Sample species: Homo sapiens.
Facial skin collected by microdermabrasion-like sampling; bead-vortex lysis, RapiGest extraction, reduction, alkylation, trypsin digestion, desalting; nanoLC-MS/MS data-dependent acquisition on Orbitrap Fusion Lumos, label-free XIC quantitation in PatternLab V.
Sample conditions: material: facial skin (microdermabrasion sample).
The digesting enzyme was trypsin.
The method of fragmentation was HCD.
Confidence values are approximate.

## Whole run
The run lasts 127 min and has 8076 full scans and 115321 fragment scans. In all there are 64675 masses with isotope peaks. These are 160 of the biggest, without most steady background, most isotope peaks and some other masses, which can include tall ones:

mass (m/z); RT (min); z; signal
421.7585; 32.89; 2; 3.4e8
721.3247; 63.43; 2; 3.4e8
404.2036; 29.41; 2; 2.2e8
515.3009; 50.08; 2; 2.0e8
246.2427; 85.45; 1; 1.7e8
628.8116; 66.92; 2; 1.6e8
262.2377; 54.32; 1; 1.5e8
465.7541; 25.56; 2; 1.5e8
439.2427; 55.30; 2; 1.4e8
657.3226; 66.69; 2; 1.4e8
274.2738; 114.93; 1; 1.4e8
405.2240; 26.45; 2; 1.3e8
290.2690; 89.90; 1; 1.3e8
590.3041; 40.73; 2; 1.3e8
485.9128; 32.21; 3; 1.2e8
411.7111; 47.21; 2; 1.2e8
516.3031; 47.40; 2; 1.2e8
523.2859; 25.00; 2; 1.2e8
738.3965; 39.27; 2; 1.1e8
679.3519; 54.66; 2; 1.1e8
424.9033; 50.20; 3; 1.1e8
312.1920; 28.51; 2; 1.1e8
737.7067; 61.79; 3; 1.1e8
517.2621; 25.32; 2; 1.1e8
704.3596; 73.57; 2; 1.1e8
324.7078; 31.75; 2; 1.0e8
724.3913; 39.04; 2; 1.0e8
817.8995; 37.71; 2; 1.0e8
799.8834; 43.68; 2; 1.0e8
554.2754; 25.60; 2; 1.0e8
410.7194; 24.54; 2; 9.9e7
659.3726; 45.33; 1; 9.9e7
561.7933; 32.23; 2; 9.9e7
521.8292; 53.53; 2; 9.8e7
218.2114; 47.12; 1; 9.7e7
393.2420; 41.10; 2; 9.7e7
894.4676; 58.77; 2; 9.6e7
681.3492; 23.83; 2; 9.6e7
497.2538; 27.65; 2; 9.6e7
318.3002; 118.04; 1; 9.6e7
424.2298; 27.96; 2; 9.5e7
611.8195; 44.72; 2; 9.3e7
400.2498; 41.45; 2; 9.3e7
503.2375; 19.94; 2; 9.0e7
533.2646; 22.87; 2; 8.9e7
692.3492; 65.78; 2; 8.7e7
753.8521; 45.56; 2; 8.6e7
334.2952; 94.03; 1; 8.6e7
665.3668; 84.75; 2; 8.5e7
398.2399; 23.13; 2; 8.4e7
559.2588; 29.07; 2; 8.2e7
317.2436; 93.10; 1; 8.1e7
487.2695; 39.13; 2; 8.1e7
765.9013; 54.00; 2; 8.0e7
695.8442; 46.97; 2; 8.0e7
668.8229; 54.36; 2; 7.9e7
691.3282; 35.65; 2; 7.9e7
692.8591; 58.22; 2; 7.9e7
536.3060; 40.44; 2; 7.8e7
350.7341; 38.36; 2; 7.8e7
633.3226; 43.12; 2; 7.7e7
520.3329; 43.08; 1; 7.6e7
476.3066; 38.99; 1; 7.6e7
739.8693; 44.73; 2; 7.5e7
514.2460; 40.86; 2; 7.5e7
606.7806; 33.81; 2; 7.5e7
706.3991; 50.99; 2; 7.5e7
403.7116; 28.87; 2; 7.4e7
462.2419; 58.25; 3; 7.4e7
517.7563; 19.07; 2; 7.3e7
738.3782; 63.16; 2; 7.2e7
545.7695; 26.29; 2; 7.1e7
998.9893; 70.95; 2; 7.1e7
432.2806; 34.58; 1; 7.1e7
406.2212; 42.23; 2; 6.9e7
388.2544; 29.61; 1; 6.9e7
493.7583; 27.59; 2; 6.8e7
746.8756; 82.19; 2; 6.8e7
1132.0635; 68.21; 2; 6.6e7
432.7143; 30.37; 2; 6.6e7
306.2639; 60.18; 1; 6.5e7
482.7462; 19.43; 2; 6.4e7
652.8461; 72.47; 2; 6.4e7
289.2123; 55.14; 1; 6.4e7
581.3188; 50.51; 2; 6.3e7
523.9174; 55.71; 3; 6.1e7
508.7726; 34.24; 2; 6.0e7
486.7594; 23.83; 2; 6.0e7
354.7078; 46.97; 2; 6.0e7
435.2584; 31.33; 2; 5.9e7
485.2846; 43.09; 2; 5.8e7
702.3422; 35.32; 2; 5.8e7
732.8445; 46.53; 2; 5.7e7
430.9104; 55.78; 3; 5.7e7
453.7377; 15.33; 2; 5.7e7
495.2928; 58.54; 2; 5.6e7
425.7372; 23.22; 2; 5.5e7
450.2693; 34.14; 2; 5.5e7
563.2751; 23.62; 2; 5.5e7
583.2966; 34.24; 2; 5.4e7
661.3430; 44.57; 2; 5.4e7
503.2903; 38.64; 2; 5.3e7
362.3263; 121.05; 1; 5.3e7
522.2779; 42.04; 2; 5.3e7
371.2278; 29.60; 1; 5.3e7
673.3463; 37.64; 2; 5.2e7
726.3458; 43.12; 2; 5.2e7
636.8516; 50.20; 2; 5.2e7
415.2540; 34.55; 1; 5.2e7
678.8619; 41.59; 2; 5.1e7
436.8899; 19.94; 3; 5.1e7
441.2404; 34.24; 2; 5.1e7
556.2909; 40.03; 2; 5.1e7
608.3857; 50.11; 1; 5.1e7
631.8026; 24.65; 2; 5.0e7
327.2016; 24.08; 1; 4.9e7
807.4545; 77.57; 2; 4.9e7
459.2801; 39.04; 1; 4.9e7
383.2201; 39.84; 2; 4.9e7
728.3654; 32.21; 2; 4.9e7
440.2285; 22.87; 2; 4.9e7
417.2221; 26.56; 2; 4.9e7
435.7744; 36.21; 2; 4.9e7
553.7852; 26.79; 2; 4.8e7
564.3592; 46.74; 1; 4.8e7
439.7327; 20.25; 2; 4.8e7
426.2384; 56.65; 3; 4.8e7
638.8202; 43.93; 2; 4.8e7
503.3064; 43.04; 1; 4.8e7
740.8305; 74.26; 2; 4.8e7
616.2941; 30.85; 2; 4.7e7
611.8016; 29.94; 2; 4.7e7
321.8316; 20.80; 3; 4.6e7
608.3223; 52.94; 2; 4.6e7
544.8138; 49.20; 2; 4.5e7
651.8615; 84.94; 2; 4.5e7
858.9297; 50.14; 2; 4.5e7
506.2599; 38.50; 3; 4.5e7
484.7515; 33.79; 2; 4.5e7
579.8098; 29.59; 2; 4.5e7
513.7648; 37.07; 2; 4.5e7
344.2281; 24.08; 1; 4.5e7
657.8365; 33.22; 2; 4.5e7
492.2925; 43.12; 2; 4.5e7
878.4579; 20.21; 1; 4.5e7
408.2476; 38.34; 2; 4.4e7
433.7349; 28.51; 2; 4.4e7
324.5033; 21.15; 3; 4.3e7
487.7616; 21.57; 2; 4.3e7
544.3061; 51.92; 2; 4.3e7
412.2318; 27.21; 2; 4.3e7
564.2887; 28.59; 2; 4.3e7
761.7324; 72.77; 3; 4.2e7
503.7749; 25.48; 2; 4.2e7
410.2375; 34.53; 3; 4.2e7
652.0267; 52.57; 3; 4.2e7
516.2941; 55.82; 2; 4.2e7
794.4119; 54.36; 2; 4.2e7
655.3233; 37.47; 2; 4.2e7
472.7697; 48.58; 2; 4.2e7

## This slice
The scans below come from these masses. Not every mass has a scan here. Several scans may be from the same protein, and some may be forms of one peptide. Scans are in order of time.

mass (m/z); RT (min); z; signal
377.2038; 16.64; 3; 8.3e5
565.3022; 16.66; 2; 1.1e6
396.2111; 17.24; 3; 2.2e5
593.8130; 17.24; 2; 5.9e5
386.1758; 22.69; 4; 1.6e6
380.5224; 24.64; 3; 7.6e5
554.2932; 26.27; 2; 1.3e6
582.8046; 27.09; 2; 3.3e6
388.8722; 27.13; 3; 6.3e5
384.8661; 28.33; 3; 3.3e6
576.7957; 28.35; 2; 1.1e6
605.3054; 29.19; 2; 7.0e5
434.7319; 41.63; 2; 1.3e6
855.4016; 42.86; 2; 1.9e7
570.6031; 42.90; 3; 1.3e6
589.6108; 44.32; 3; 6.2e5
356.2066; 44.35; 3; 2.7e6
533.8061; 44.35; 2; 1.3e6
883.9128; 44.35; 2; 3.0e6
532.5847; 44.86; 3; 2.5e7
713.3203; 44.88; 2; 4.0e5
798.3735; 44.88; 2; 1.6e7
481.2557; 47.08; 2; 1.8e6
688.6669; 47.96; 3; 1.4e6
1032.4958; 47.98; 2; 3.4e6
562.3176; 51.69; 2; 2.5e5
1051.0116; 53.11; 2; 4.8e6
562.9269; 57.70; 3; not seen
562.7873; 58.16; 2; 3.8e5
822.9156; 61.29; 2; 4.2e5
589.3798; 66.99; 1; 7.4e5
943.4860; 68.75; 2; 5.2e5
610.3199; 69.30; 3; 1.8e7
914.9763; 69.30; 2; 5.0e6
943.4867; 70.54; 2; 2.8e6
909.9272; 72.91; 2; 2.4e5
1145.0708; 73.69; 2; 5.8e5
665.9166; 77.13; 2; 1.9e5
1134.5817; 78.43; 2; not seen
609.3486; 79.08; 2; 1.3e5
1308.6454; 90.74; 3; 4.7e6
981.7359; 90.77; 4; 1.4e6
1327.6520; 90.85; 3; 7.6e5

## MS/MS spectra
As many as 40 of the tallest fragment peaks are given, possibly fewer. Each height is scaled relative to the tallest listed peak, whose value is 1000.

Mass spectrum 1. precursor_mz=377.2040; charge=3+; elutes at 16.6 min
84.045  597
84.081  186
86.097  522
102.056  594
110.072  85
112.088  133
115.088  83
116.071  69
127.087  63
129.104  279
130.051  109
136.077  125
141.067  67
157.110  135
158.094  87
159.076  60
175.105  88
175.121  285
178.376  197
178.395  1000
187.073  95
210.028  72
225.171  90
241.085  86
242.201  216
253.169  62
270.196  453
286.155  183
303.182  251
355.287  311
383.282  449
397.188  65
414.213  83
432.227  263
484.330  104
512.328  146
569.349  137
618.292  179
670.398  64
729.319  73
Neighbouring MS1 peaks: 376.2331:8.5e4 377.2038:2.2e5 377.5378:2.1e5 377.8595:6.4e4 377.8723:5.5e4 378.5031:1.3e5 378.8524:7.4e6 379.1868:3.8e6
Marked peaks: 175.121 (y1 +R); 303.182 (y2 +Q); 432.227 (y3 +E); 618.292 (y5 +GE); 270.196 (b2 +RL); 383.282 (b3 +L); 512.328 (b4 +E); 569.349 (b5 +G); 157.110 (y1-H2O); 158.094 (y1-NH3); 286.155 (y2-NH3); 414.213 (y3-H2O); 729.319 (y6-H2O); 253.169 (b2-NH3); 127.087 (b2-NH3++); 242.201 (a2); 355.287 (a3); 484.330 (a4); 187.073 (internal-EG); 84.045 (Imm-E-H2O); 86.097 (Imm-L/I); 102.056 (Imm-E); 112.088 (Imm-R-NH3)
Peptide: RLLEGEEQR - secure
Protein: Keratin, type II cuticular Hb6 (KRT86, O43790) (or a close relative)

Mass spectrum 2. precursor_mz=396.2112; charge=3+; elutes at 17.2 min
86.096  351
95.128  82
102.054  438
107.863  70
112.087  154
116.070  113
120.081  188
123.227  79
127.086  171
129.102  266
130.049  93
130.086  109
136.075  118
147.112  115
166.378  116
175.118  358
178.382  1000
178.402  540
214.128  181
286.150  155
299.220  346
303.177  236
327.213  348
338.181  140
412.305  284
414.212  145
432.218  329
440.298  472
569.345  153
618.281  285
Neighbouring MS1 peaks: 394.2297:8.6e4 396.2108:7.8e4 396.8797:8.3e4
Relative to scan 1, this peptide measures about 57.02 Da heavier. Shared peaks include scan 1's y1, y2, y3 and y5. Shifted by that mass: that scan's b2 to 327.213, b3 to 440.298, b4 to 569.345.
Marked peaks: 175.118 (y1 +R); 303.177 (y2 +Q); 432.218 (y3 +E); 618.281 (y5 +GE); 214.128 (b1 +[Carbamidomethyl]-R); 327.213 (b2 +L); 440.298 (b3 +L); 569.345 (b4 +E); 286.150 (y2-NH3); 414.212 (y3-H2O); 299.220 (a2); 412.305 (a3); 86.096 (Imm-L/I); 102.054 (Imm-E); 112.087 (Imm-R-NH3)
Peptide: [Carbamidomethyl]-RLLEGEEQR - probable
Protein: Keratin, type II cuticular Hb6 (KRT86, O43790) (or a close relative)

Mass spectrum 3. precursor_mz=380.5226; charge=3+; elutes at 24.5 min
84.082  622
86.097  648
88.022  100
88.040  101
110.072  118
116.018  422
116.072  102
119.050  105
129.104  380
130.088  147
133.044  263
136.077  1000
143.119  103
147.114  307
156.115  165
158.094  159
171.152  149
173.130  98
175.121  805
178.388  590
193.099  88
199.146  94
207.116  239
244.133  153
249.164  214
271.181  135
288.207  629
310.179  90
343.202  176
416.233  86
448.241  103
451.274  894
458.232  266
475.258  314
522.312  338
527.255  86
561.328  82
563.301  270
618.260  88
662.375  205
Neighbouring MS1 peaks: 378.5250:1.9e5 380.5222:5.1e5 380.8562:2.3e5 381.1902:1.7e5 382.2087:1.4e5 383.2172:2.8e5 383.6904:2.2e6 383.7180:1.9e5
Marked peaks: 175.121 (y1 +R); 288.207 (y2 +L); 451.274 (y3 +Y); 522.312 (y4 +A); 244.133 (b2 +KD); 343.202 (b3 +V); 458.232 (b4 +D); 618.260 (b5 +C[Carbamidomethyl]); 158.094 (y1-NH3); 271.181 (y2-NH3); 84.082 (Imm-K-NH3); 86.097 (Imm-L/I); 88.040 (Imm-D); 133.044 (Imm-C(cam)); 136.077 (Imm-Y)
Peptide: KDVDC[Carbamidomethyl]AYLR - secure
Protein: Keratin, type II cuticular Hb6 (KRT86, O43790) (or a close relative)

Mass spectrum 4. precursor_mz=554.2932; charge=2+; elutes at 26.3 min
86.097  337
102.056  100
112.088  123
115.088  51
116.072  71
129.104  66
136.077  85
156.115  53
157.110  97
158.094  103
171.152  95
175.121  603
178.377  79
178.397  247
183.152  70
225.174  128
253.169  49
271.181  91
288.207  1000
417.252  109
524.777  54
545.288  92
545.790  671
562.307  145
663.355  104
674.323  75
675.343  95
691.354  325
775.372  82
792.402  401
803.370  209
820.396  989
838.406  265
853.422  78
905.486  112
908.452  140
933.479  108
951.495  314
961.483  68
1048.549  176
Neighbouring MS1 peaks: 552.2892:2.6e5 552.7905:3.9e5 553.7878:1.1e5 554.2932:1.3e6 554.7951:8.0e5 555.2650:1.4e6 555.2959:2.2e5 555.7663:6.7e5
Marked peaks: 175.121 (y1 +R); 288.207 (y2 +I); 417.252 (y3 +E); 675.343 (y5 +EE); 838.406 (y6 +Y); 951.495 (y7 +L); 562.307 (b4); 691.354 (b5 +E); 820.396 (b6 +E); 933.479 (b7 +I); 157.110 (y1-H2O); 158.094 (y1-NH3); 271.181 (y2-NH3); 253.169 (b2-NH3); 674.323 (b5-NH3); 803.370 (b6-NH3); 663.355 (a5); 792.402 (a6); 905.486 (a7); 545.790 (prec-NH3++); 86.097 (Imm-L/I); 102.056 (Imm-E); 112.088 (Imm-R-NH3); 136.077 (Imm-Y)
Peptide: RLYEEEIR - secure
Protein: Keratin, type II cuticular Hb6 (KRT86, O43790) (or a close relative)

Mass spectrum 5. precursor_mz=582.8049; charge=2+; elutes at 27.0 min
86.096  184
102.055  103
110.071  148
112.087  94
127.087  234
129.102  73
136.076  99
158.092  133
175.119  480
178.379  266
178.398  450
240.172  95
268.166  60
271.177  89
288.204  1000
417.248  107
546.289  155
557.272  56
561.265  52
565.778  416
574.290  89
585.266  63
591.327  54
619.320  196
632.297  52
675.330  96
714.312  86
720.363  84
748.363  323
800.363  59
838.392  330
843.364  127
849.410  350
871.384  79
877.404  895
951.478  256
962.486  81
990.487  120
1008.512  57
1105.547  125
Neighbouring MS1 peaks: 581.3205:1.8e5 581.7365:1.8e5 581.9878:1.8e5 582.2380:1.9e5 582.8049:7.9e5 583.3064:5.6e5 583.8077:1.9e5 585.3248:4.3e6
Against scan 4, this peptide measures about 57.02 Da heavier. Shared peaks include scan 4's y1, y2, y3, y5, y6 and y7. Moved by the same mass: scan 4's b4 to 619.320, b5 to 748.363, b6 to 877.404, b7 to 990.487.
Marked peaks: 175.119 (y1 +R); 288.204 (y2 +I); 417.248 (y3 +E); 546.289 (y4 +E); 675.330 (y5 +E); 838.392 (y6 +Y); 951.478 (y7 +L); 619.320 (b4); 748.363 (b5 +E); 877.404 (b6 +E); 990.487 (b7 +I); 158.092 (y1-NH3); 271.177 (y2-NH3); 591.327 (a4); 720.363 (a5); 849.410 (a6); 574.290 (prec-NH3++); 86.096 (Imm-L/I); 102.055 (Imm-E); 112.087 (Imm-R-NH3); 136.076 (Imm-Y)
Peptide: [Carbamidomethyl]-RLYEEEIR - favoured
Protein: Keratin, type II cuticular Hb6 (KRT86, O43790) (or a close relative), if the peptide is right

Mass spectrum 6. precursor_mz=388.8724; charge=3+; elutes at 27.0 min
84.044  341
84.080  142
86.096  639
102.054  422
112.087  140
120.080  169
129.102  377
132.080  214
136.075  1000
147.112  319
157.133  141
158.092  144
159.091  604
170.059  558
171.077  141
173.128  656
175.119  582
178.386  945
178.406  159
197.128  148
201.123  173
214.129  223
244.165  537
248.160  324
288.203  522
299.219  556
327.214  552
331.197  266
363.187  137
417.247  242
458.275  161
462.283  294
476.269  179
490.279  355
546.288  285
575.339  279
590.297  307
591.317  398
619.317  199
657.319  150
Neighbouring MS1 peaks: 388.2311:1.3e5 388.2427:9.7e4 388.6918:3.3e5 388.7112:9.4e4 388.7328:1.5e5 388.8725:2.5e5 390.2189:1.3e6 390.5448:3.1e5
Compared with scan 4, the neutral mass is about 57.02 Da heavier. Recurring here: that scan's y1, y2 and y3. Shifted by that mass: scan 4's b4 to 619.317.
Marked peaks: 175.119 (y1 +R); 288.203 (y2 +I); 417.247 (y3 +E); 546.288 (y4 +E); 214.129 (b1 +[Carbamidomethyl]-R); 327.214 (b2 +L); 490.279 (b3 +Y); 619.317 (b4 +E); 158.092 (y1-NH3); 657.319 (y5-H2O); 299.219 (a2); 462.283 (a3); 84.044 (Imm-E-H2O); 86.096 (Imm-L/I); 102.054 (Imm-E); 112.087 (Imm-R-NH3); 136.075 (Imm-Y)
Peptide: [Carbamidomethyl]-RLYEEEIR - probable
Protein: Keratin, type II cuticular Hb6 (KRT86, O43790) (or a close relative)

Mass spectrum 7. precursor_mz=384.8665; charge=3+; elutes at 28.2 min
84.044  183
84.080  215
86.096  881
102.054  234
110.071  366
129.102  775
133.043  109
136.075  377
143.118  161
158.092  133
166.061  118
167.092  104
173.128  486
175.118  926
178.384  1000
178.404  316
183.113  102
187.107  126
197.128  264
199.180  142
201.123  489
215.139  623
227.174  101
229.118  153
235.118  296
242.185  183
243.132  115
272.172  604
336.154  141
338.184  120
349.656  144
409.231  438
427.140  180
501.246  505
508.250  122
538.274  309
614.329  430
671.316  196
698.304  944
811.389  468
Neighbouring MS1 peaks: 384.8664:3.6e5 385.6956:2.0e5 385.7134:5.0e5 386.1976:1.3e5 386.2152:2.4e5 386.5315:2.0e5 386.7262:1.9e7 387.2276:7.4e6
Marked peaks: 175.118 (y1 +R); 272.172 (y2 +P); 409.231 (y3 +H); 538.274 (y4 +E); 698.304 (y5 +C[Carbamidomethyl]); 349.656 (y5++); 811.389 (y6 +L); 229.118 (b2 +VE); 158.092 (y1-NH3); 201.123 (a2); 199.180 (internal-IL-CO); 215.139 (internal-EI-CO); 227.174 (internal-IL); 235.118 (internal-HP); 243.132 (internal-EI); 427.140 (internal-C[Carbamidomethyl]EH); 84.044 (Imm-E-H2O); 86.096 (Imm-L/I); 102.054 (Imm-E); 110.071 (Imm-H); 133.043 (Imm-C(cam))
Peptide: VEILC[Carbamidomethyl]EHPR - secure
Protein: Galectin-related protein (LGALSL, Q3ZCW2)

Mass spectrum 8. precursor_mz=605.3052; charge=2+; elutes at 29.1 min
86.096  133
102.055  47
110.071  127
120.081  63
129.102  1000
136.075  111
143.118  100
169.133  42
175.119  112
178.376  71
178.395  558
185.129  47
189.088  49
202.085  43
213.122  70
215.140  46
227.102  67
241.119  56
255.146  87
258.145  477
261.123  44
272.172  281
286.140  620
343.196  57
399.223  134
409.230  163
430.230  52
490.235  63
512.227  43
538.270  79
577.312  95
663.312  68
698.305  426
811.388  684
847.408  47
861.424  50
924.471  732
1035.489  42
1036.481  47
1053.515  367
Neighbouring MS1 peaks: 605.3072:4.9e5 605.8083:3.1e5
Relative to scan 7, this peptide measures about 57.02 Da heavier. Recurring here: that scan's y1, y2, y3, y4, y5 and y6. Moved by the same mass: that scan's b2 to 286.140.
Marked peaks: 175.119 (y1 +R); 272.172 (y2 +P); 409.230 (y3 +H); 538.270 (y4 +E); 698.305 (y5 +C[Carbamidomethyl]); 811.388 (y6 +L); 924.471 (y7 +I); 1053.515 (y8 +E); 286.140 (b2 +[Carbamidomethyl]-VE); 399.223 (b3 +I); 1035.489 (b8); 255.146 (y2-NH3); 1036.481 (y8-NH3); 129.102 (a1); 258.145 (a2); 86.096 (Imm-L/I); 102.055 (Imm-E); 110.071 (Imm-H)
Peptide: [Carbamidomethyl]-VEILC[Carbamidomethyl]EHPR - probable
Protein: Galectin-related protein (LGALSL, Q3ZCW2)

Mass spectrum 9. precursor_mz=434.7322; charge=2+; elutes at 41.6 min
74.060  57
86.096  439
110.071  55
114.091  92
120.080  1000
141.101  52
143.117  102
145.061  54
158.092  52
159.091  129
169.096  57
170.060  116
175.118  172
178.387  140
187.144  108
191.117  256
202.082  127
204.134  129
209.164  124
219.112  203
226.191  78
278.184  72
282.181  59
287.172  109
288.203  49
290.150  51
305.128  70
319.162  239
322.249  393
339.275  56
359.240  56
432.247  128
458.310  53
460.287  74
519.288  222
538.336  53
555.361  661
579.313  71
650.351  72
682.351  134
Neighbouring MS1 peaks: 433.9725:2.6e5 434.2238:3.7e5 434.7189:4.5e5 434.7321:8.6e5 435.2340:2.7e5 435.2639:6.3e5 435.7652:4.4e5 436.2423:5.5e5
Marked peaks: 204.134 (y1 +K[Carbamidomethyl]); 319.162 (y2 +D); 432.247 (y3 +I); 579.313 (y4 +F); 650.351 (y5 +A); 219.112 (b2 +FA); 290.150 (b3 +A); 191.117 (a2); 86.096 (Imm-L/I); 120.080 (Imm-F)
Peptide: FAAFIDK[Carbamidomethyl] - outside chance
Protein: Keratin, type II cuticular Hb6 (KRT86, O43790) (or a close relative), if the peptide is right

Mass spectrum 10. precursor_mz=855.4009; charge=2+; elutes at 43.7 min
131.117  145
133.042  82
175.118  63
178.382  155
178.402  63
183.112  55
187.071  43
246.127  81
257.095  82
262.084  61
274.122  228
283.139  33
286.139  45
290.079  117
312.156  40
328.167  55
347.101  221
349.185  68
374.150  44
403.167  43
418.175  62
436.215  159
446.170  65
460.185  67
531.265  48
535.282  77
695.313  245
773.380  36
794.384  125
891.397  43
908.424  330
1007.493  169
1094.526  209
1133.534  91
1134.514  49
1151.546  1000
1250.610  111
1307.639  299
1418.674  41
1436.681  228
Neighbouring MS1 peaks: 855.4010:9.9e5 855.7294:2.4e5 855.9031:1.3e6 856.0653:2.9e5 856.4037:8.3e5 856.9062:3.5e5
Marked peaks: 175.118 (y1 +R); 349.185 (y3 +SS); 436.215 (y4 +S); 535.282 (y5 +V); 695.313 (y6 +C[Carbamidomethyl]); 794.384 (y7 +V); 908.424 (y8 +N); 1007.493 (y9 +V); 1094.526 (y10 +S); 1151.546 (y11 +G); 1250.610 (y12 +V); 1307.639 (y13 +G); 1436.681 (y14 +E); 274.122 (b2 +LC[Carbamidomethyl]); 403.167 (b3 +E); 460.185 (b4 +G); 891.397 (y8-NH3); 1133.534 (y11-H2O); 1134.514 (y11-NH3); 1418.674 (y14-H2O); 246.127 (a2); 187.071 (internal-EG); 262.084 (internal-C[Carbamidomethyl]E-CO); 286.139 (internal-EGV); 290.079 (internal-C[Carbamidomethyl]E); 347.101 (internal-C[Carbamidomethyl]EG); 374.150 (internal-NVC[Carbamidomethyl]); 446.170 (internal-C[Carbamidomethyl]EGV); 133.042 (Imm-C(cam))
Peptide: LC[Carbamidomethyl]EGVGSVNVC[Carbamidomethyl]VSSSR - secure
Protein: Keratin, type II cuticular Hb6 (KRT86, O43790) (or a close relative)

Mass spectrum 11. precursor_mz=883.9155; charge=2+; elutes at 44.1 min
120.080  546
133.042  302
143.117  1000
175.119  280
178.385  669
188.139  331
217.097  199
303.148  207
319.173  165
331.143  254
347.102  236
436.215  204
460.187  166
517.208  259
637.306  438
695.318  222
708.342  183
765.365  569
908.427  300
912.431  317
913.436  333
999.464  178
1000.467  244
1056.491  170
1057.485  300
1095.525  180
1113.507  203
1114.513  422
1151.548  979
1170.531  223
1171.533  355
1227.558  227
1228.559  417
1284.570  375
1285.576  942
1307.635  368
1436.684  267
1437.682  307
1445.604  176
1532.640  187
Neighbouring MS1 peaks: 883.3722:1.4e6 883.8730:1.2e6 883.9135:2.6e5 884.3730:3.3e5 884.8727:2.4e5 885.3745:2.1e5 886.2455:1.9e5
Compared with scan 10, the neutral mass is about 57.03 Da heavier. Shared peaks include scan 10's y1, y4, y6, y8, y11, y13 and y14. Shifted by that mass: that scan's b2 to 331.143, b3 to 460.187, b4 to 517.208.
Marked peaks: 175.119 (y1 +R); 436.215 (y4 +SSS); 695.318 (y6 +C[Carbamidomethyl]V); 908.427 (y8 +NV); 1151.548 (y11 +GSV); 1307.635 (y13 +GV); 1436.684 (y14 +E); 331.143 (b2 +[Carbamidomethyl]-LC[Carbamidomethyl]); 460.187 (b3 +E); 517.208 (b4 +G); 143.117 (a1); 303.148 (a2); 347.102 (internal-C[Carbamidomethyl]EG); 133.042 (Imm-C(cam)); 1437.682 (y14 13C)
Peptide: [Carbamidomethyl]-LC[Carbamidomethyl]EGVGSVNVC[Carbamidomethyl]VSSSR - probable
Protein: Keratin, type II cuticular Hb6 (KRT86, O43790) (or a close relative)

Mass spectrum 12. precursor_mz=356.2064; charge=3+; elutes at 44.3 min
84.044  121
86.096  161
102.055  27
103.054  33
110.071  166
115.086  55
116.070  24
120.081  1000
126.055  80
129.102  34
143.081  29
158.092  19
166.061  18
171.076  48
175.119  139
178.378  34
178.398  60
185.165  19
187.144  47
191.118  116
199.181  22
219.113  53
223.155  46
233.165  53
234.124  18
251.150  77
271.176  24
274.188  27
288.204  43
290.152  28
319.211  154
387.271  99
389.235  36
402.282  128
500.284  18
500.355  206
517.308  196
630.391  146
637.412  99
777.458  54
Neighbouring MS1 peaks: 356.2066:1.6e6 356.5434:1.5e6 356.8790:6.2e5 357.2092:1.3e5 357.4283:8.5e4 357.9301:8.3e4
Marked peaks: 175.119 (y1 +R); 274.188 (y2 +V); 402.282 (y3 +K); 517.308 (y4 +D); 630.391 (y5 +I); 777.458 (y6 +F); 389.235 (y6++); 219.113 (b2 +FA); 290.152 (b3 +A); 158.092 (y1-NH3); 500.284 (y4-NH3); 191.118 (a2); 115.086 (internal-AA-CO); 143.081 (internal-AA); 86.096 (Imm-L/I); 120.081 (Imm-F)
Peptide: FAAFIDKVR - secure
Protein: Keratin, type II cuticular Hb6 (KRT86, O43790) (or a close relative)

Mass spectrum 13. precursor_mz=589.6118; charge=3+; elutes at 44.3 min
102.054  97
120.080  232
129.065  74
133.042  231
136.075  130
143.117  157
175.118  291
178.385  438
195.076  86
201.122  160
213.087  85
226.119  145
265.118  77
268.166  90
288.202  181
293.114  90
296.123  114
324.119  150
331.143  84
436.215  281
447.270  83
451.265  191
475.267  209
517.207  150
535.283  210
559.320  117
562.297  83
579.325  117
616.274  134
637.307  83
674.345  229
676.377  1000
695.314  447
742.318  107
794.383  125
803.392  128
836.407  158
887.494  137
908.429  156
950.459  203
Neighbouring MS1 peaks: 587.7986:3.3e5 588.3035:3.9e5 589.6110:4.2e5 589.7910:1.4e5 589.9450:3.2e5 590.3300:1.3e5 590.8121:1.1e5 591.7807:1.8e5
The same neutral mass as scan 11, at another charge and at about the same time. Recurring here: scan 11's b2, b4, y1, y4, y6 and y8.
Marked peaks: 175.118 (y1 +R); 436.215 (y4 +SSS); 535.283 (y5 +V); 695.314 (y6 +C[Carbamidomethyl]); 794.383 (y7 +V); 908.429 (y8 +N); 331.143 (b2 +[Carbamidomethyl]-LC[Carbamidomethyl]); 517.207 (b4 +EG); 616.274 (b5 +V); 742.318 (b7-H2O); 143.117 (a1); 102.054 (Imm-E); 133.042 (Imm-C(cam))
Peptide: [Carbamidomethyl]-LC[Carbamidomethyl]EGVGSVNVC[Carbamidomethyl]VSSSR - probable
Protein: Keratin, type II cuticular Hb6 (KRT86, O43790) (or a close relative)

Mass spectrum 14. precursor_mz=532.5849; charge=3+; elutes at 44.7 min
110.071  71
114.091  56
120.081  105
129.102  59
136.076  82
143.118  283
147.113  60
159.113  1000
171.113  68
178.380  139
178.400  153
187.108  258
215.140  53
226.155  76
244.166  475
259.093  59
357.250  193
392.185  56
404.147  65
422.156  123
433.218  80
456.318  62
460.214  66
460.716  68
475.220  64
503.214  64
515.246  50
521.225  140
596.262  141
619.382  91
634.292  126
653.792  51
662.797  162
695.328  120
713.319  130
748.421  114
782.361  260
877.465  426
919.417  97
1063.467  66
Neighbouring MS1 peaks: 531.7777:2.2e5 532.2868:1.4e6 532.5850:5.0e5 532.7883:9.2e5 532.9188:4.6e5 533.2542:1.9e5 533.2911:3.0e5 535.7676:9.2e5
Marked peaks: 596.262 (y5); 695.328 (y6 +V); 782.361 (y7 +S); 919.417 (y8 +H); 460.214 (y8++); 1063.467 (y10 +GS); 634.292 (y12++ +GF); 662.797 (y13++ +G); 713.319 (y14++ +T); 171.113 (b2 +GL); 653.792 (y13-H2O++); 143.118 (a2); 244.166 (a3); 110.071 (Imm-H); 120.081 (Imm-F); 460.716 (y8++ 13C)
Peptide: GLTGGFGSHSVC[Carbamidomethyl]GGFR - secure
Protein: Keratin, type II cuticular Hb6 (KRT86, O43790) (or a close relative)

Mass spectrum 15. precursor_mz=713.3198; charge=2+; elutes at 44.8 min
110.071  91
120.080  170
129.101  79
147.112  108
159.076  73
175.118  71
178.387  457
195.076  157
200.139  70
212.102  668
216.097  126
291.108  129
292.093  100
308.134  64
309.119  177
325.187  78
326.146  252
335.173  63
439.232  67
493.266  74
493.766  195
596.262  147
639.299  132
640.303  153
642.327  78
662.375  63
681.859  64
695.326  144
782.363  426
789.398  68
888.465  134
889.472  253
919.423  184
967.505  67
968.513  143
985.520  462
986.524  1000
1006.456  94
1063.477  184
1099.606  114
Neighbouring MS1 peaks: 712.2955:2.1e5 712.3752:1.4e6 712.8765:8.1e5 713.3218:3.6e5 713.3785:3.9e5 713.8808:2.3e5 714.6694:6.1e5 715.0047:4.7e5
Compared with scan 14, this peptide measures about 170.11 Da lighter. The two peak together, so the shorter may have broken off the longer in the ion source. Recurring here: that scan's y5, y6, y7, y8 and y10.
Marked peaks: 175.118 (y1 +R); 596.262 (y5); 695.326 (y6 +V); 782.363 (y7 +S); 919.423 (y8 +H); 1006.456 (y9 +S); 1063.477 (y10 +G); 159.076 (b2 +TG); 216.097 (b3 +G); 110.071 (Imm-H); 120.080 (Imm-F)
Peptide: TGGFGSHSVC[Carbamidomethyl]GGFR - secure
Protein: Keratin, type II cuticular Hb6 (KRT86, O43790) (or a close relative)

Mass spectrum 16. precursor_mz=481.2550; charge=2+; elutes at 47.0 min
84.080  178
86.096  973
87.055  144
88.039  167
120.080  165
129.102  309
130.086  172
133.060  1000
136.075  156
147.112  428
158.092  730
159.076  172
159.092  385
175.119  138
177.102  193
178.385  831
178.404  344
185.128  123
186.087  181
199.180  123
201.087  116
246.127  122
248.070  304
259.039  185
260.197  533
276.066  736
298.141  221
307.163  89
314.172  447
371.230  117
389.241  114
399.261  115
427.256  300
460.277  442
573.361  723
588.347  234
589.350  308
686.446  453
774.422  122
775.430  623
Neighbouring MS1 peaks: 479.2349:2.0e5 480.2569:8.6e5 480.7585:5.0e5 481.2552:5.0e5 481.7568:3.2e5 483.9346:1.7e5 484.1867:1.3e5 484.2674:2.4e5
Marked peaks: 147.112 (y1 +K); 260.197 (y2 +I); 389.241 (y3 +E); 460.277 (y4 +A); 573.361 (y5 +I); 686.446 (y6 +I); 276.066 (b2 +DC[Carbamidomethyl]); 129.102 (y1-H2O); 130.086 (y1-NH3); 371.230 (y3-H2O); 88.039 (a1); 248.070 (a2); 314.172 (internal-IAE); 427.256 (internal-IIAE); 84.080 (Imm-K-NH3); 86.096 (Imm-L/I)
Peptide: DC[Carbamidomethyl]IIAEIK - secure
Protein: Keratin, type II cuticular Hb6 (KRT86, O43790) (or a close relative)

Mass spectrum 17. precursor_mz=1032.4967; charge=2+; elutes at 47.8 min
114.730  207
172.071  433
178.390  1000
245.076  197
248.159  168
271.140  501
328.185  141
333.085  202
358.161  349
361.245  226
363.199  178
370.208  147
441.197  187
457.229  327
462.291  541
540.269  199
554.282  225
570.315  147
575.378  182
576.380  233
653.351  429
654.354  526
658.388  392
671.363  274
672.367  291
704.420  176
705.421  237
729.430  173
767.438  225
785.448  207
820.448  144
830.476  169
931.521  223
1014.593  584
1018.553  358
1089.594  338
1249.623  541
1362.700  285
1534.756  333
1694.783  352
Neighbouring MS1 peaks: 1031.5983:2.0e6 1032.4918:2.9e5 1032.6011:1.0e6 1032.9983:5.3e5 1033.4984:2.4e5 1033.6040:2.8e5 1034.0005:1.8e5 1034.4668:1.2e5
Marked peaks: 363.199 (y3 +STR); 658.388 (y6 +PVV); 729.430 (y7 +A); 830.476 (y8 +T); 931.521 (y9 +T); 1018.553 (y10 +S); 1089.594 (y11 +A); 1249.623 (y12 +C[Carbamidomethyl]); 1362.700 (y13 +L); 1534.756 (y15 +GD); 1694.783 (y16 +C[Carbamidomethyl]); 172.071 (b2 +[Carbamidomethyl]-GG); 271.140 (b3 +V); 370.208 (b4 +V); 333.085 (internal-C[Carbamidomethyl]GD)
Peptide: [Carbamidomethyl]-GGVVC[Carbamidomethyl]GDLC[Carbamidomethyl]ASTTAPVVSTR - favoured
Protein: Keratin, type II cuticular Hb6 (KRT86, O43790) (or a close relative), if the peptide is right

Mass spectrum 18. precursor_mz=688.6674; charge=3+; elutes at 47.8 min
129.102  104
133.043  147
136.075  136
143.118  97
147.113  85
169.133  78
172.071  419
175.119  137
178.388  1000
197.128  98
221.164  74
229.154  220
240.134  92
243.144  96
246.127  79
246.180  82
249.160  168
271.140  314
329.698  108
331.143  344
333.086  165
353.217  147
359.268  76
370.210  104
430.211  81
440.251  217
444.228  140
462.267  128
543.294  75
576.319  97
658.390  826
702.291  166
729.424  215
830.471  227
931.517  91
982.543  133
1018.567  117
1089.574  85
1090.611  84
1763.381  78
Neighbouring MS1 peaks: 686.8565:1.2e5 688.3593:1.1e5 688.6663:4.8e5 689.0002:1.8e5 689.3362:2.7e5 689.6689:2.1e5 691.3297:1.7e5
Marked peaks: 175.119 (y1 +R); 462.267 (y4 +VST); 658.390 (y6 +PV); 329.698 (y6++); 729.424 (y7 +A); 830.471 (y8 +T); 931.517 (y9 +T); 1018.567 (y10 +S); 1089.574 (y11 +A); 172.071 (b2 +[Carbamidomethyl]-GG); 271.140 (b3 +V); 370.210 (b4 +V); 702.291 (b7 +C[Carbamidomethyl]GD); 243.144 (a3); 169.133 (internal-PV-CO); 197.128 (internal-PV); 333.086 (internal-C[Carbamidomethyl]GD); 133.043 (Imm-C(cam))
Peptide: [Carbamidomethyl]-GGVVC[Carbamidomethyl]GDLC[Carbamidomethyl]ASTTAPVVSTR - favoured
Protein: Keratin, type II cuticular Hb6 (KRT86, O43790) (or a close relative), if the peptide is right

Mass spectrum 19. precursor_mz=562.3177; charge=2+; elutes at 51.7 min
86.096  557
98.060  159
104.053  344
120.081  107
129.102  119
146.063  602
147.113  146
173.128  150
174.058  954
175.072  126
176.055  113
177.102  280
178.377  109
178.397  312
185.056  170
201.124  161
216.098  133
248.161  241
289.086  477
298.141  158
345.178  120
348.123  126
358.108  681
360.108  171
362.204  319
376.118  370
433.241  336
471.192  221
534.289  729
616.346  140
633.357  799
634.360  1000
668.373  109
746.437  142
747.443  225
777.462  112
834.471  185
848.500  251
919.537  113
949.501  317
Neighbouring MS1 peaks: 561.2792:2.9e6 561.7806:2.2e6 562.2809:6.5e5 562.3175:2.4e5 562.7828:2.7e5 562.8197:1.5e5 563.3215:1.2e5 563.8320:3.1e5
Marked peaks: 777.462 (y6); 848.500 (y7 +A); 919.537 (y8 +A); 949.501 (b8); 177.102 (a1); 86.096 (Imm-L/I); 120.081 (Imm-F)
Peptide: [Carbamidomethyl]-FAAFIDKVR - outside chance
Protein: Keratin, type II cuticular Hb6 (KRT86, O43790) (or a close relative), if the peptide is right

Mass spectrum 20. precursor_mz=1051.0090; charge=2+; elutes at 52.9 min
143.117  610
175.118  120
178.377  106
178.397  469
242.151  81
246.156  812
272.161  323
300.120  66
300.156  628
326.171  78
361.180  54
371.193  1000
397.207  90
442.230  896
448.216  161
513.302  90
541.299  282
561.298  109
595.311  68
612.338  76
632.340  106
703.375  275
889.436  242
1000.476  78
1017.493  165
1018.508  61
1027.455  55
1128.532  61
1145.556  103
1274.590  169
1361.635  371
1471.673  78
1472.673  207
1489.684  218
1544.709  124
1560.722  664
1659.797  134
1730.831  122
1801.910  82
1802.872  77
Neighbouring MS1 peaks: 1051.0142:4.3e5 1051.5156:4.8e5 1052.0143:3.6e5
Marked peaks: 175.118 (y1 +R); 246.156 (y2 +A); 361.180 (y3 +D); 448.216 (y4 +S); 561.298 (y5 +L); 632.340 (y6 +A); 703.375 (y7 +A); 889.436 (y9 +GE); 1017.493 (y10 +Q); 1145.556 (y11 +Q); 1274.590 (y12 +E); 1361.635 (y13 +S); 1489.684 (y14 +Q); 1560.722 (y15 +A); 1659.797 (y16 +V); 1730.831 (y17 +A); 300.156 (b2 +[Carbamidomethyl]-LE); 371.193 (b3 +A); 442.230 (b4 +A); 541.299 (b5 +V); 612.338 (b6 +A); 1000.476 (y10-NH3); 1128.532 (y11-NH3); 1471.673 (y14-H2O); 1472.673 (y14-NH3); 143.117 (a1); 272.161 (a2); 513.302 (a5); 242.151 (internal-AAV)
Peptide: [Carbamidomethyl]-LEAAVAQSEQQGEAALSDAR - uncertain; alternatively LE[Carbamidomethyl]AAVAQSEQQGEAALSDAR - outside chance
Same sequence; the site is what is uncertain.
Protein: Keratin, type II cuticular Hb6 (KRT86, O43790) (or a close relative), if the peptide is right

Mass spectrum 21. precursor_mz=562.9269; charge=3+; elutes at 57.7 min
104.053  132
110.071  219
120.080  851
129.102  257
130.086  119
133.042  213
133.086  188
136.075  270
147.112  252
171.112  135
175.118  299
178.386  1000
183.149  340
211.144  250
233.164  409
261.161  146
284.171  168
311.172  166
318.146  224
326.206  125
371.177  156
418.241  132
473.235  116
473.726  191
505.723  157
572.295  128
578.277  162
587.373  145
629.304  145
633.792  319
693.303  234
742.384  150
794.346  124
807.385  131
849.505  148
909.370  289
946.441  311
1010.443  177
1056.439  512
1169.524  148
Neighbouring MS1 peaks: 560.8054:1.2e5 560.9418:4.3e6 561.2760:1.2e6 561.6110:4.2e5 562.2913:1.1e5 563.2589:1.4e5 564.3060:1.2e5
Marked peaks: 175.118 (y1 +R); 418.241 (y3 +KD); 578.277 (y4 +C[Carbamidomethyl]); 794.346 (y6 +ES); 909.370 (y7 +D); 1056.439 (y8 +F); 1169.524 (y9 +L); 633.792 (y10++ +P); 261.161 (b2 +FL); 233.164 (a2); 371.177 (internal-LC[Carbamidomethyl]P); 473.235 (internal-PLFD); 120.080 (Imm-F); 133.042 (Imm-C(cam))
Peptide: FLC[Carbamidomethyl]PLFDESC[Carbamidomethyl]KDR - secure
Protein: Insulin-degrading enzyme (IDE, P14735)

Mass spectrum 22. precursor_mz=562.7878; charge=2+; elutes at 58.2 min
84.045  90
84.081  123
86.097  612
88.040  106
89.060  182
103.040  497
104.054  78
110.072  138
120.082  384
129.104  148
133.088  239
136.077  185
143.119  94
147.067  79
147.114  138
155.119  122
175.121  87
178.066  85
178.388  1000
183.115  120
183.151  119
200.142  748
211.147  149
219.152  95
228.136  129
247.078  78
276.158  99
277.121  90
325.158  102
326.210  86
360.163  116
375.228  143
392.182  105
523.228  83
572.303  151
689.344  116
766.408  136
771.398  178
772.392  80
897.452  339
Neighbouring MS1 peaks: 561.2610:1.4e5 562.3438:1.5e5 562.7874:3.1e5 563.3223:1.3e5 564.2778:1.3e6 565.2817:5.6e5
Marked peaks: 147.114 (y1 +K); 276.158 (y2 +E); 375.228 (y3 +V); 766.408 (y6 +DLY); 897.452 (y7 +M); 228.136 (b2 +NI); 129.104 (y1-H2O); 200.142 (a2); 360.163 (internal-IMD); 523.228 (internal-MDLY); 84.045 (Imm-E-H2O); 84.081 (Imm-K-NH3); 86.097 (Imm-L/I); 88.040 (Imm-D); 104.054 (Imm-M); 136.077 (Imm-Y)
Peptide: NIMDLYVEK - secure
Protein: Isoform 2 of Interleukin-36 beta (IL36B, Q9NZH7-2)

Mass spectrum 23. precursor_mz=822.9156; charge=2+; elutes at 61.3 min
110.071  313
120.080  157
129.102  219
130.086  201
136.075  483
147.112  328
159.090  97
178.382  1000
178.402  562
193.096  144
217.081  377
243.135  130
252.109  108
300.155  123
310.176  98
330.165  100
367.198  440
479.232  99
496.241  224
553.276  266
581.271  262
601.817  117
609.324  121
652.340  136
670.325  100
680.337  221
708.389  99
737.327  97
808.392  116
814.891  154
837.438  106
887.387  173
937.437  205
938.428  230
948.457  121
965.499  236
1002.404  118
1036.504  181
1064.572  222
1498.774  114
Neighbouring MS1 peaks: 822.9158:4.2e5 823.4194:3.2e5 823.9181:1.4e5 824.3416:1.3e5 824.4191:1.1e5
Marked peaks: 147.112 (y1 +K); 310.176 (y2 +Y); 367.198 (y3 +G); 496.241 (y4 +E); 609.324 (y5 +L); 708.389 (y6 +V); 837.438 (y7 +E); 965.499 (y8 +Q); 1064.572 (y9 +V); 217.081 (b2 +SE); 330.165 (b3 +L); 581.271 (b5 +NH); 680.337 (b6 +V); 808.392 (b7 +Q); 937.437 (b8 +E); 1036.504 (b9 +V); 129.102 (y1-H2O); 130.086 (y1-NH3); 948.457 (y8-NH3); 553.276 (a5); 652.340 (a6); 243.135 (internal-EL); 252.109 (internal-NH); 300.155 (internal-LEG); 479.232 (internal-NHVQ); 110.071 (Imm-H); 136.075 (Imm-Y)
Peptide: SELNHVQEVLEGYK - secure
Protein: Keratin, type II cuticular Hb6 (KRT86, O43790) (or a close relative)

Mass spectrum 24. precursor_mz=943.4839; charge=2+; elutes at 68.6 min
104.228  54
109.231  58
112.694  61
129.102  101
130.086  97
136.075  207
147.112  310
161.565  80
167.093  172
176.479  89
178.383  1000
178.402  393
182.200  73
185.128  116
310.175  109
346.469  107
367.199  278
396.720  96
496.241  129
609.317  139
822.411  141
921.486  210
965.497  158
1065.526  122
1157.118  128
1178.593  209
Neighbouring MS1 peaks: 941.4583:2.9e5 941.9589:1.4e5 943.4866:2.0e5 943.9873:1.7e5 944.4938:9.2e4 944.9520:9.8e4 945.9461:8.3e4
Marked peaks: 147.112 (y1 +K); 310.175 (y2 +Y); 367.199 (y3 +G); 496.241 (y4 +E); 609.317 (y5 +L); 965.497 (y8 +QEV); 185.128 (b2 +LA); 822.411 (b7); 921.486 (b8 +V); 1178.593 (b10 +QE); 129.102 (y1-H2O); 130.086 (y1-NH3); 136.075 (Imm-Y)
Peptide: LASELNH[Carbamidomethyl]VQEVLEGYK - uncertain; alternatively [Carbamidomethyl]-LASELNHVQEVLEGYK - outside chance; alternatively LASE[Carbamidomethyl]LNHVQEVLEGYK - outside chance
Same sequence; the site is what is uncertain.
Protein: Keratin, type II cuticular Hb6 (KRT86, O43790) (or a close relative), if the peptide is right

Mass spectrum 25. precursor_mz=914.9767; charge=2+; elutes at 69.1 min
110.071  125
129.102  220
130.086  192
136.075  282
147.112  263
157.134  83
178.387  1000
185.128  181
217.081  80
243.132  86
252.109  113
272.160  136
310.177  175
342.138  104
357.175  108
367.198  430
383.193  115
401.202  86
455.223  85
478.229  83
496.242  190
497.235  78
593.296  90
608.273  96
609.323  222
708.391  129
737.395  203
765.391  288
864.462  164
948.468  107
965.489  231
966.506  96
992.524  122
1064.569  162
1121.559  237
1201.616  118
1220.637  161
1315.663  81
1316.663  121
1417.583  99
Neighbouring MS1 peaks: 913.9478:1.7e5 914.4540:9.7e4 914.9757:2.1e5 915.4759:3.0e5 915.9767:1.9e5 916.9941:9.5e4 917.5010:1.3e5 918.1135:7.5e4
Relative to scan 23, this peptide measures about 184.12 Da heavier. Shared peaks include scan 23's y1, y2, y3, y4, y5, y6, y8 and y9. Moved by the same mass: that scan's b2 to 401.202 (b4 here), b5 to 765.391 (b7 here), b6 to 864.462 (b8 here), b7 to 992.524 (b9 here), b8 to 1121.559 (b10 here).
Marked peaks: 147.112 (y1 +K); 310.177 (y2 +Y); 367.198 (y3 +G); 496.242 (y4 +E); 609.323 (y5 +L); 708.391 (y6 +V); 965.489 (y8 +QE); 1064.569 (y9 +V); 1201.616 (y10 +H); 1315.663 (y11 +N); 185.128 (b2 +LA); 272.160 (b3 +S); 401.202 (b4 +E); 765.391 (b7 +LNH); 864.462 (b8 +V); 992.524 (b9 +Q); 1121.559 (b10 +E); 1220.637 (b11 +V); 129.102 (y1-H2O); 130.086 (y1-NH3); 478.229 (y4-H2O); 948.468 (y8-NH3); 383.193 (b4-H2O); 1316.663 (b12-NH3); 157.134 (a2); 737.395 (a7); 217.081 (internal-SE); 243.132 (internal-EL); 252.109 (internal-NH); 357.175 (internal-ELN); 110.071 (Imm-H); 136.075 (Imm-Y)
Peptide: LASELNHVQEVLEGYK - secure
Protein: Keratin, type II cuticular Hb6 (KRT86, O43790) (or a close relative)

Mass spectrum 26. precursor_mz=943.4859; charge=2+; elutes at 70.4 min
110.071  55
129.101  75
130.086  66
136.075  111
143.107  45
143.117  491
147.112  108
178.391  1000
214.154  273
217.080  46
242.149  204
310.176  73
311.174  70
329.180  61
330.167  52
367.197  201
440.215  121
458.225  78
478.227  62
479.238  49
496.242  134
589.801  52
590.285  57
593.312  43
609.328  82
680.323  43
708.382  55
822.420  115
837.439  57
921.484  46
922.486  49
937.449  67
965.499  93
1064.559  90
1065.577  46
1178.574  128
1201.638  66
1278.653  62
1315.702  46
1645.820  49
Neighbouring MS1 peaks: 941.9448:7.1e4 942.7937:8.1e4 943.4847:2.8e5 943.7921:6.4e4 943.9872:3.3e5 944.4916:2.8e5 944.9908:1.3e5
Relative to scan 25, the neutral mass is about 57.02 Da heavier. Recurring here: scan 25's y2, y3, y4, y5, y6, y8, y9 and y10. Shifted by that mass: that scan's b2 to 242.149, b3 to 329.180, b4 to 458.225, b7 to 822.420, b8 to 921.484.
Marked peaks: 147.112 (y1 +K); 310.176 (y2 +Y); 367.197 (y3 +G); 496.242 (y4 +E); 609.328 (y5 +L); 708.382 (y6 +V); 837.439 (y7 +E); 965.499 (y8 +Q); 1064.559 (y9 +V); 1201.638 (y10 +H); 242.149 (b2 +[Carbamidomethyl]-LA); 329.180 (b3 +S); 458.225 (b4 +E); 822.420 (b7 +LNH); 921.484 (b8 +V); 1178.574 (b10 +QE); 589.801 (b10++); 129.101 (y1-H2O); 130.086 (y1-NH3); 478.227 (y4-H2O); 311.174 (b3-H2O); 440.215 (b4-H2O); 143.117 (a1); 214.154 (a2); 217.080 (internal-SE); 330.167 (internal-SEL); 479.238 (internal-NHVQ); 110.071 (Imm-H); 136.075 (Imm-Y); 922.486 (b8 13C)
Peptide: [Carbamidomethyl]-LASELNHVQEVLEGYK - favoured
Protein: Keratin, type II cuticular Hb6 (KRT86, O43790) (or a close relative), if the peptide is right

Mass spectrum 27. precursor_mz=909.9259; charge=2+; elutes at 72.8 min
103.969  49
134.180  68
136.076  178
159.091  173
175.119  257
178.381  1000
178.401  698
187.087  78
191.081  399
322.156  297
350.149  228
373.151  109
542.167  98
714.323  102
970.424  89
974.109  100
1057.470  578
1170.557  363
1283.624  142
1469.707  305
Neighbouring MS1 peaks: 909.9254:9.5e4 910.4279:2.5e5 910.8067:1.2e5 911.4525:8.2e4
Marked peaks: 175.119 (y1 +R); 714.323 (y5); 970.424 (y7 +QQ); 1057.470 (y8 +S); 1170.557 (y9 +I); 1283.624 (y10 +I); 1469.707 (y12 +GE); 350.149 (b2 +YW); 322.156 (a2); 373.151 (internal-WGE); 136.076 (Imm-Y); 159.091 (Imm-W)
Peptide: YWGEIISQQYNFDR - secure
Protein: Insulin-degrading enzyme (IDE, P14735)

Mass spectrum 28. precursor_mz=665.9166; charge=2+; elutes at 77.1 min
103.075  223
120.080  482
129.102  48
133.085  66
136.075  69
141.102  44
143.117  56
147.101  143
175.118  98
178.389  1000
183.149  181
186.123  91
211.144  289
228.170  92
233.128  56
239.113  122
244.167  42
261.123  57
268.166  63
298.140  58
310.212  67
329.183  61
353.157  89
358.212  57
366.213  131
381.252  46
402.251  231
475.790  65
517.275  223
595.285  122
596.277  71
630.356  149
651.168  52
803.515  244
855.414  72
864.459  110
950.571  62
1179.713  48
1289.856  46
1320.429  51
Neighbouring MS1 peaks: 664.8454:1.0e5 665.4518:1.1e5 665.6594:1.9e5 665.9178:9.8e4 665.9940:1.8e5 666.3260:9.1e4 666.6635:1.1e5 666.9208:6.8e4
Marked peaks: 366.213 (y3 +PHI); 803.515 (y7); 950.571 (y8 +F); 475.790 (y8++); 268.166 (b3 +GLP); 381.252 (b4 +L); 143.117 (a2); 310.212 (internal-PLV); 358.212 (internal-PLF); 120.080 (Imm-F)
Peptide: GLPLFPLVKPHI - uncertain
Protein: Insulin-degrading enzyme (IDE, P14735), if the peptide is right

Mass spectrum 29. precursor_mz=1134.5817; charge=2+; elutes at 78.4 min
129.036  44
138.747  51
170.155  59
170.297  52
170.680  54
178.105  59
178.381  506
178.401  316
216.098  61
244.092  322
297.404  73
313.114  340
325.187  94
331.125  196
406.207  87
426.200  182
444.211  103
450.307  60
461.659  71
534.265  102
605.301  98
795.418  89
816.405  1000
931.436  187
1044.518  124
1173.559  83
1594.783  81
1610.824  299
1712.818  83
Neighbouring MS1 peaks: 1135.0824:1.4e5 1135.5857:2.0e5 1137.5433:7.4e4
Marked peaks: 406.207 (y3 +C[Carbamidomethyl]VK); 534.265 (y4 +Q); 605.301 (y5 +A); 816.405 (y7 +PN); 931.436 (y8 +D); 1044.518 (y9 +I); 1173.559 (y10 +E); 1610.824 (y14); 244.092 (b2 +NE); 331.125 (b3 +S); 444.211 (b4 +L); 313.114 (b3-H2O); 426.200 (b4-H2O); 216.098 (a2); 325.187 (internal-PLN)
Peptide: NESLLTPLNLEIDPNAQC[Carbamidomethyl]VK - secure
Protein: Keratin, type II cuticular Hb6 (KRT86, O43790) (or a close relative)

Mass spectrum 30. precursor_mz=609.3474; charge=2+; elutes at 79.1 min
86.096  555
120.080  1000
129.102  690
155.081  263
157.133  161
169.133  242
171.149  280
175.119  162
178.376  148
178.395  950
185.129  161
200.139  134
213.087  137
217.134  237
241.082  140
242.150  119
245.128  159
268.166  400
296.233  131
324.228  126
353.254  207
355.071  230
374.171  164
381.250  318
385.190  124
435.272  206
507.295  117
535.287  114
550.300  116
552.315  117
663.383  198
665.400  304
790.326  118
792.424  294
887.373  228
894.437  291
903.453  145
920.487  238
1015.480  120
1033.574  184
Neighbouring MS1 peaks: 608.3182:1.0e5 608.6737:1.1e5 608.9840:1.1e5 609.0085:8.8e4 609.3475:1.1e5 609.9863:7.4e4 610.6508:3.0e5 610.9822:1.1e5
Marked peaks: 175.119 (y1 +R); 435.272 (y3 +FL); 550.300 (y4 +D); 663.383 (y5 +I); 792.424 (y6 +E); 920.487 (y7 +Q); 1033.574 (y8 +I); 185.129 (b2 +AL); 903.453 (y7-NH3); 157.133 (a2); 86.096 (Imm-L/I); 120.080 (Imm-F)
Peptide: ALIQEIDFLR - secure
Protein: Keratin, type II cuticular Hb6 (KRT86, O43790) (or a close relative)

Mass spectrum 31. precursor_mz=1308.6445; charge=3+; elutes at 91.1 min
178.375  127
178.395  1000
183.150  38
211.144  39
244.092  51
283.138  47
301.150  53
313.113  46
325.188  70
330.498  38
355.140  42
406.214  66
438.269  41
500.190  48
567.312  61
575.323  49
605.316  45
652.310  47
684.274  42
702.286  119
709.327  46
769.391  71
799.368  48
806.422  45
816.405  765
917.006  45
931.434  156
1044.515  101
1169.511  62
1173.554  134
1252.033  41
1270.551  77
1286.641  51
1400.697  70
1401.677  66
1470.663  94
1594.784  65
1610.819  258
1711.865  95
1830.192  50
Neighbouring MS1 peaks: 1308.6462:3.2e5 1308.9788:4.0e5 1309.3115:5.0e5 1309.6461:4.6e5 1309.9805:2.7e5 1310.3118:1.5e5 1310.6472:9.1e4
Against scan 29, the neutral mass is about 1655.76 Da heavier. Shared peaks include scan 29's y3, y7, y8, y9, y10 and y14.
Marked peaks: 406.214 (y3 +C[Carbamidomethyl]VK); 605.316 (y5 +AQ); 816.405 (y7 +PN); 931.434 (y8 +D); 1044.515 (y9 +I); 1173.554 (y10 +E); 1286.641 (y11 +L); 1400.697 (y12 +N); 1610.819 (y14 +PL); 1711.865 (y15 +T); 301.150 (b4); 702.286 (b8); 1169.511 (b12); 1270.551 (b13 +T); 1470.663 (b15 +TV); 799.368 (y7-NH3); 283.138 (b4-H2O); 500.190 (b6-H2O); 684.274 (b8-H2O); 183.150 (internal-PL-CO); 211.144 (internal-PL); 244.092 (internal-NE); 325.188 (internal-PLN); 438.269 (internal-PLNL); 567.312 (internal-PLNLE); 652.310 (internal-PSPPC[Carbamidomethyl]I)
Peptide: SGGVC[Carbamidomethyl]GPSPPC[Carbamidomethyl]ITTVSVNESLLTPLNLEIDPNAQC[Carbamidomethyl]VK - probable
Protein: Keratin, type II cuticular Hb6 (KRT86, O43790) (or a close relative)

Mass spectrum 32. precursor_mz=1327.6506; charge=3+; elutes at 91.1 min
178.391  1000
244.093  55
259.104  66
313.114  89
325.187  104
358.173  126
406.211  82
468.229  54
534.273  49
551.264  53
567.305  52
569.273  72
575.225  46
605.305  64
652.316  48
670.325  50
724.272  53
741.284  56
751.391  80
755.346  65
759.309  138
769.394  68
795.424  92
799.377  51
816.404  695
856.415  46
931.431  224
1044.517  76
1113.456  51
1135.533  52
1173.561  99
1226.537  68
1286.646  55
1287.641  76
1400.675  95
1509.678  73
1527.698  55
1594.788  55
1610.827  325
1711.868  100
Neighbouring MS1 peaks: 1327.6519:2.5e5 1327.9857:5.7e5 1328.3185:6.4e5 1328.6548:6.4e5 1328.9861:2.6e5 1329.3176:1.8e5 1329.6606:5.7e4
Compared with scan 31, this peptide measures about 57.02 Da heavier. The peaks in common include that scan's y7, y8, y9, y10, y11, y12, y14 and y15. Shifted by that mass: that scan's b4 to 358.173, b8 to 759.309, b12 to 1226.537, b15 to 1527.698.
Marked peaks: 406.211 (y3 +C[Carbamidomethyl]VK); 534.273 (y4 +Q); 605.305 (y5 +A); 816.404 (y7 +PN); 931.431 (y8 +D); 1044.517 (y9 +I); 1173.561 (y10 +E); 1286.646 (y11 +L); 1400.675 (y12 +N); 1610.827 (y14 +PL); 1711.868 (y15 +T); 259.104 (b3 +[Carbamidomethyl]-SGG); 358.173 (b4 +V); 575.225 (b6 +C[Carbamidomethyl]G); 759.309 (b8 +PS); 1113.456 (b11 +PPC[Carbamidomethyl]); 1226.537 (b12 +I); 1527.698 (b15 +TTV); 799.377 (y7-NH3); 1509.678 (b15-H2O); 244.093 (internal-NE); 325.187 (internal-PLN); 468.229 (internal-PPC[Carbamidomethyl]I); 569.273 (internal-PPC[Carbamidomethyl]IT); 652.316 (internal-PSPPC[Carbamidomethyl]I); 670.325 (internal-PPC[Carbamidomethyl]ITT); 1287.641 (y11 13C)
Peptide: [Carbamidomethyl]-SGGVC[Carbamidomethyl]GPSPPC[Carbamidomethyl]ITTVSVNESLLTPLNLEIDPNAQC[Carbamidomethyl]VK - favoured
Protein: Keratin, type II cuticular Hb6 (KRT86, O43790) (or a close relative), if the peptide is right

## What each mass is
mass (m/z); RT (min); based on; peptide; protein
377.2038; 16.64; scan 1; RLLEGEEQR; KRT86 (or a close relative)
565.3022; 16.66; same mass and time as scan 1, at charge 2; RLLEGEEQR; KRT86 (or a close relative)
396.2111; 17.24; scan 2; [Carbamidomethyl]-RLLEGEEQR; KRT86 (or a close relative)
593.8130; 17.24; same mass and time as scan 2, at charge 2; [Carbamidomethyl]-RLLEGEEQR; KRT86 (or a close relative)
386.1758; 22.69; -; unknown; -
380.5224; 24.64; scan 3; KDVDC[Carbamidomethyl]AYLR; KRT86 (or a close relative)
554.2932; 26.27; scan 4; RLYEEEIR; KRT86 (or a close relative)
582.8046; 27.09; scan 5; [Carbamidomethyl]-RLYEEEIR (uncertain); KRT86 (or a close relative), if the peptide is right
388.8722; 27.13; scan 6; [Carbamidomethyl]-RLYEEEIR; KRT86 (or a close relative)
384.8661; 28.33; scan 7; VEILC[Carbamidomethyl]EHPR; LGALSL
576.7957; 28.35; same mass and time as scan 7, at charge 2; VEILC[Carbamidomethyl]EHPR; LGALSL
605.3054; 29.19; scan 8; [Carbamidomethyl]-VEILC[Carbamidomethyl]EHPR; LGALSL
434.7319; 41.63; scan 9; FAAFIDK[Carbamidomethyl] (only a guess); KRT86 (or a close relative), if the peptide is right
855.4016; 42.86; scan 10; LC[Carbamidomethyl]EGVGSVNVC[Carbamidomethyl]VSSSR; KRT86 (or a close relative)
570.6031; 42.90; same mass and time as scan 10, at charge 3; LC[Carbamidomethyl]EGVGSVNVC[Carbamidomethyl]VSSSR; KRT86 (or a close relative)
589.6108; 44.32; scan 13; [Carbamidomethyl]-LC[Carbamidomethyl]EGVGSVNVC[Carbamidomethyl]VSSSR; KRT86 (or a close relative)
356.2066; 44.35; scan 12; FAAFIDKVR; KRT86 (or a close relative)
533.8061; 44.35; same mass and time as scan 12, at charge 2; FAAFIDKVR; KRT86 (or a close relative)
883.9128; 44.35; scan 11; [Carbamidomethyl]-LC[Carbamidomethyl]EGVGSVNVC[Carbamidomethyl]VSSSR; KRT86 (or a close relative)
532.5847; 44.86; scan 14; GLTGGFGSHSVC[Carbamidomethyl]GGFR; KRT86 (or a close relative)
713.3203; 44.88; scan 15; TGGFGSHSVC[Carbamidomethyl]GGFR; KRT86 (or a close relative)
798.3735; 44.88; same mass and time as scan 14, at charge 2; GLTGGFGSHSVC[Carbamidomethyl]GGFR; KRT86 (or a close relative)
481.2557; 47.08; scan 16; DC[Carbamidomethyl]IIAEIK; KRT86 (or a close relative)
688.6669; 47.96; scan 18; [Carbamidomethyl]-GGVVC[Carbamidomethyl]GDLC[Carbamidomethyl]ASTTAPVVSTR (uncertain); KRT86 (or a close relative), if the peptide is right
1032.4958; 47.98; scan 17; [Carbamidomethyl]-GGVVC[Carbamidomethyl]GDLC[Carbamidomethyl]ASTTAPVVSTR (uncertain); KRT86 (or a close relative), if the peptide is right
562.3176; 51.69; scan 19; [Carbamidomethyl]-FAAFIDKVR (only a guess); KRT86 (or a close relative), if the peptide is right
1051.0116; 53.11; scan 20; [Carbamidomethyl]-LEAAVAQSEQQGEAALSDAR (uncertain); KRT86 (or a close relative), if the peptide is right
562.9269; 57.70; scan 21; FLC[Carbamidomethyl]PLFDESC[Carbamidomethyl]KDR; IDE
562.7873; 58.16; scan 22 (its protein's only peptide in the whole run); NIMDLYVEK; IL36B (rests on one peptide)
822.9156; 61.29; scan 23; SELNHVQEVLEGYK; KRT86 (or a close relative)
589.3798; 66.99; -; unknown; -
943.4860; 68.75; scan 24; LASELNH[Carbamidomethyl]VQEVLEGYK (only a guess); KRT86 (or a close relative), if the peptide is right
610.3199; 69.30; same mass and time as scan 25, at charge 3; LASELNHVQEVLEGYK; KRT86 (or a close relative)
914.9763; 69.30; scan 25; LASELNHVQEVLEGYK; KRT86 (or a close relative)
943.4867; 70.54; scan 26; [Carbamidomethyl]-LASELNHVQEVLEGYK (uncertain); KRT86 (or a close relative), if the peptide is right
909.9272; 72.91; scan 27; YWGEIISQQYNFDR; IDE
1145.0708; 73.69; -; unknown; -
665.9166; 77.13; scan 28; GLPLFPLVKPHI (uncertain); IDE, if the peptide is right
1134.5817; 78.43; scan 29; NESLLTPLNLEIDPNAQC[Carbamidomethyl]VK; KRT86 (or a close relative)
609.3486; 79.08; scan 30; ALIQEIDFLR; KRT86 (or a close relative)
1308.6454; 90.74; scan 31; SGGVC[Carbamidomethyl]GPSPPC[Carbamidomethyl]ITTVSVNESLLTPLNLEIDPNAQC[Carbamidomethyl]VK; KRT86 (or a close relative)
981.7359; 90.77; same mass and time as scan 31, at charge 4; SGGVC[Carbamidomethyl]GPSPPC[Carbamidomethyl]ITTVSVNESLLTPLNLEIDPNAQC[Carbamidomethyl]VK; KRT86 (or a close relative)
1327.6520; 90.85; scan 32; [Carbamidomethyl]-SGGVC[Carbamidomethyl]GPSPPC[Carbamidomethyl]ITTVSVNESLLTPLNLEIDPNAQC[Carbamidomethyl]VK (uncertain); KRT86 (or a close relative), if the peptide is right

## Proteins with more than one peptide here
- Scans 1, 2, 3, 4, 6, 10, 11, 12, 13, 14, 15, 16, 23, 25, 29, 30 and 31: 13 peptides of Keratin, type II cuticular Hb6 (KRT86, O43790). These scans cover residues 40-55, 67-103, 117-125, 176-191, 213-221, 231-248, 272-279 and 408-432 of its 486 residues. Each could also come from a close relative. Scans 5, 9, 17, 18, 19, 20, 24, 26 and 32 may belong here too.
- Scans 21 and 27: 2 peptides of Insulin-degrading enzyme (IDE, P14735). These scans cover residues 169-181 and 907-920 of its 1019 residues. Scan 28 may belong here too.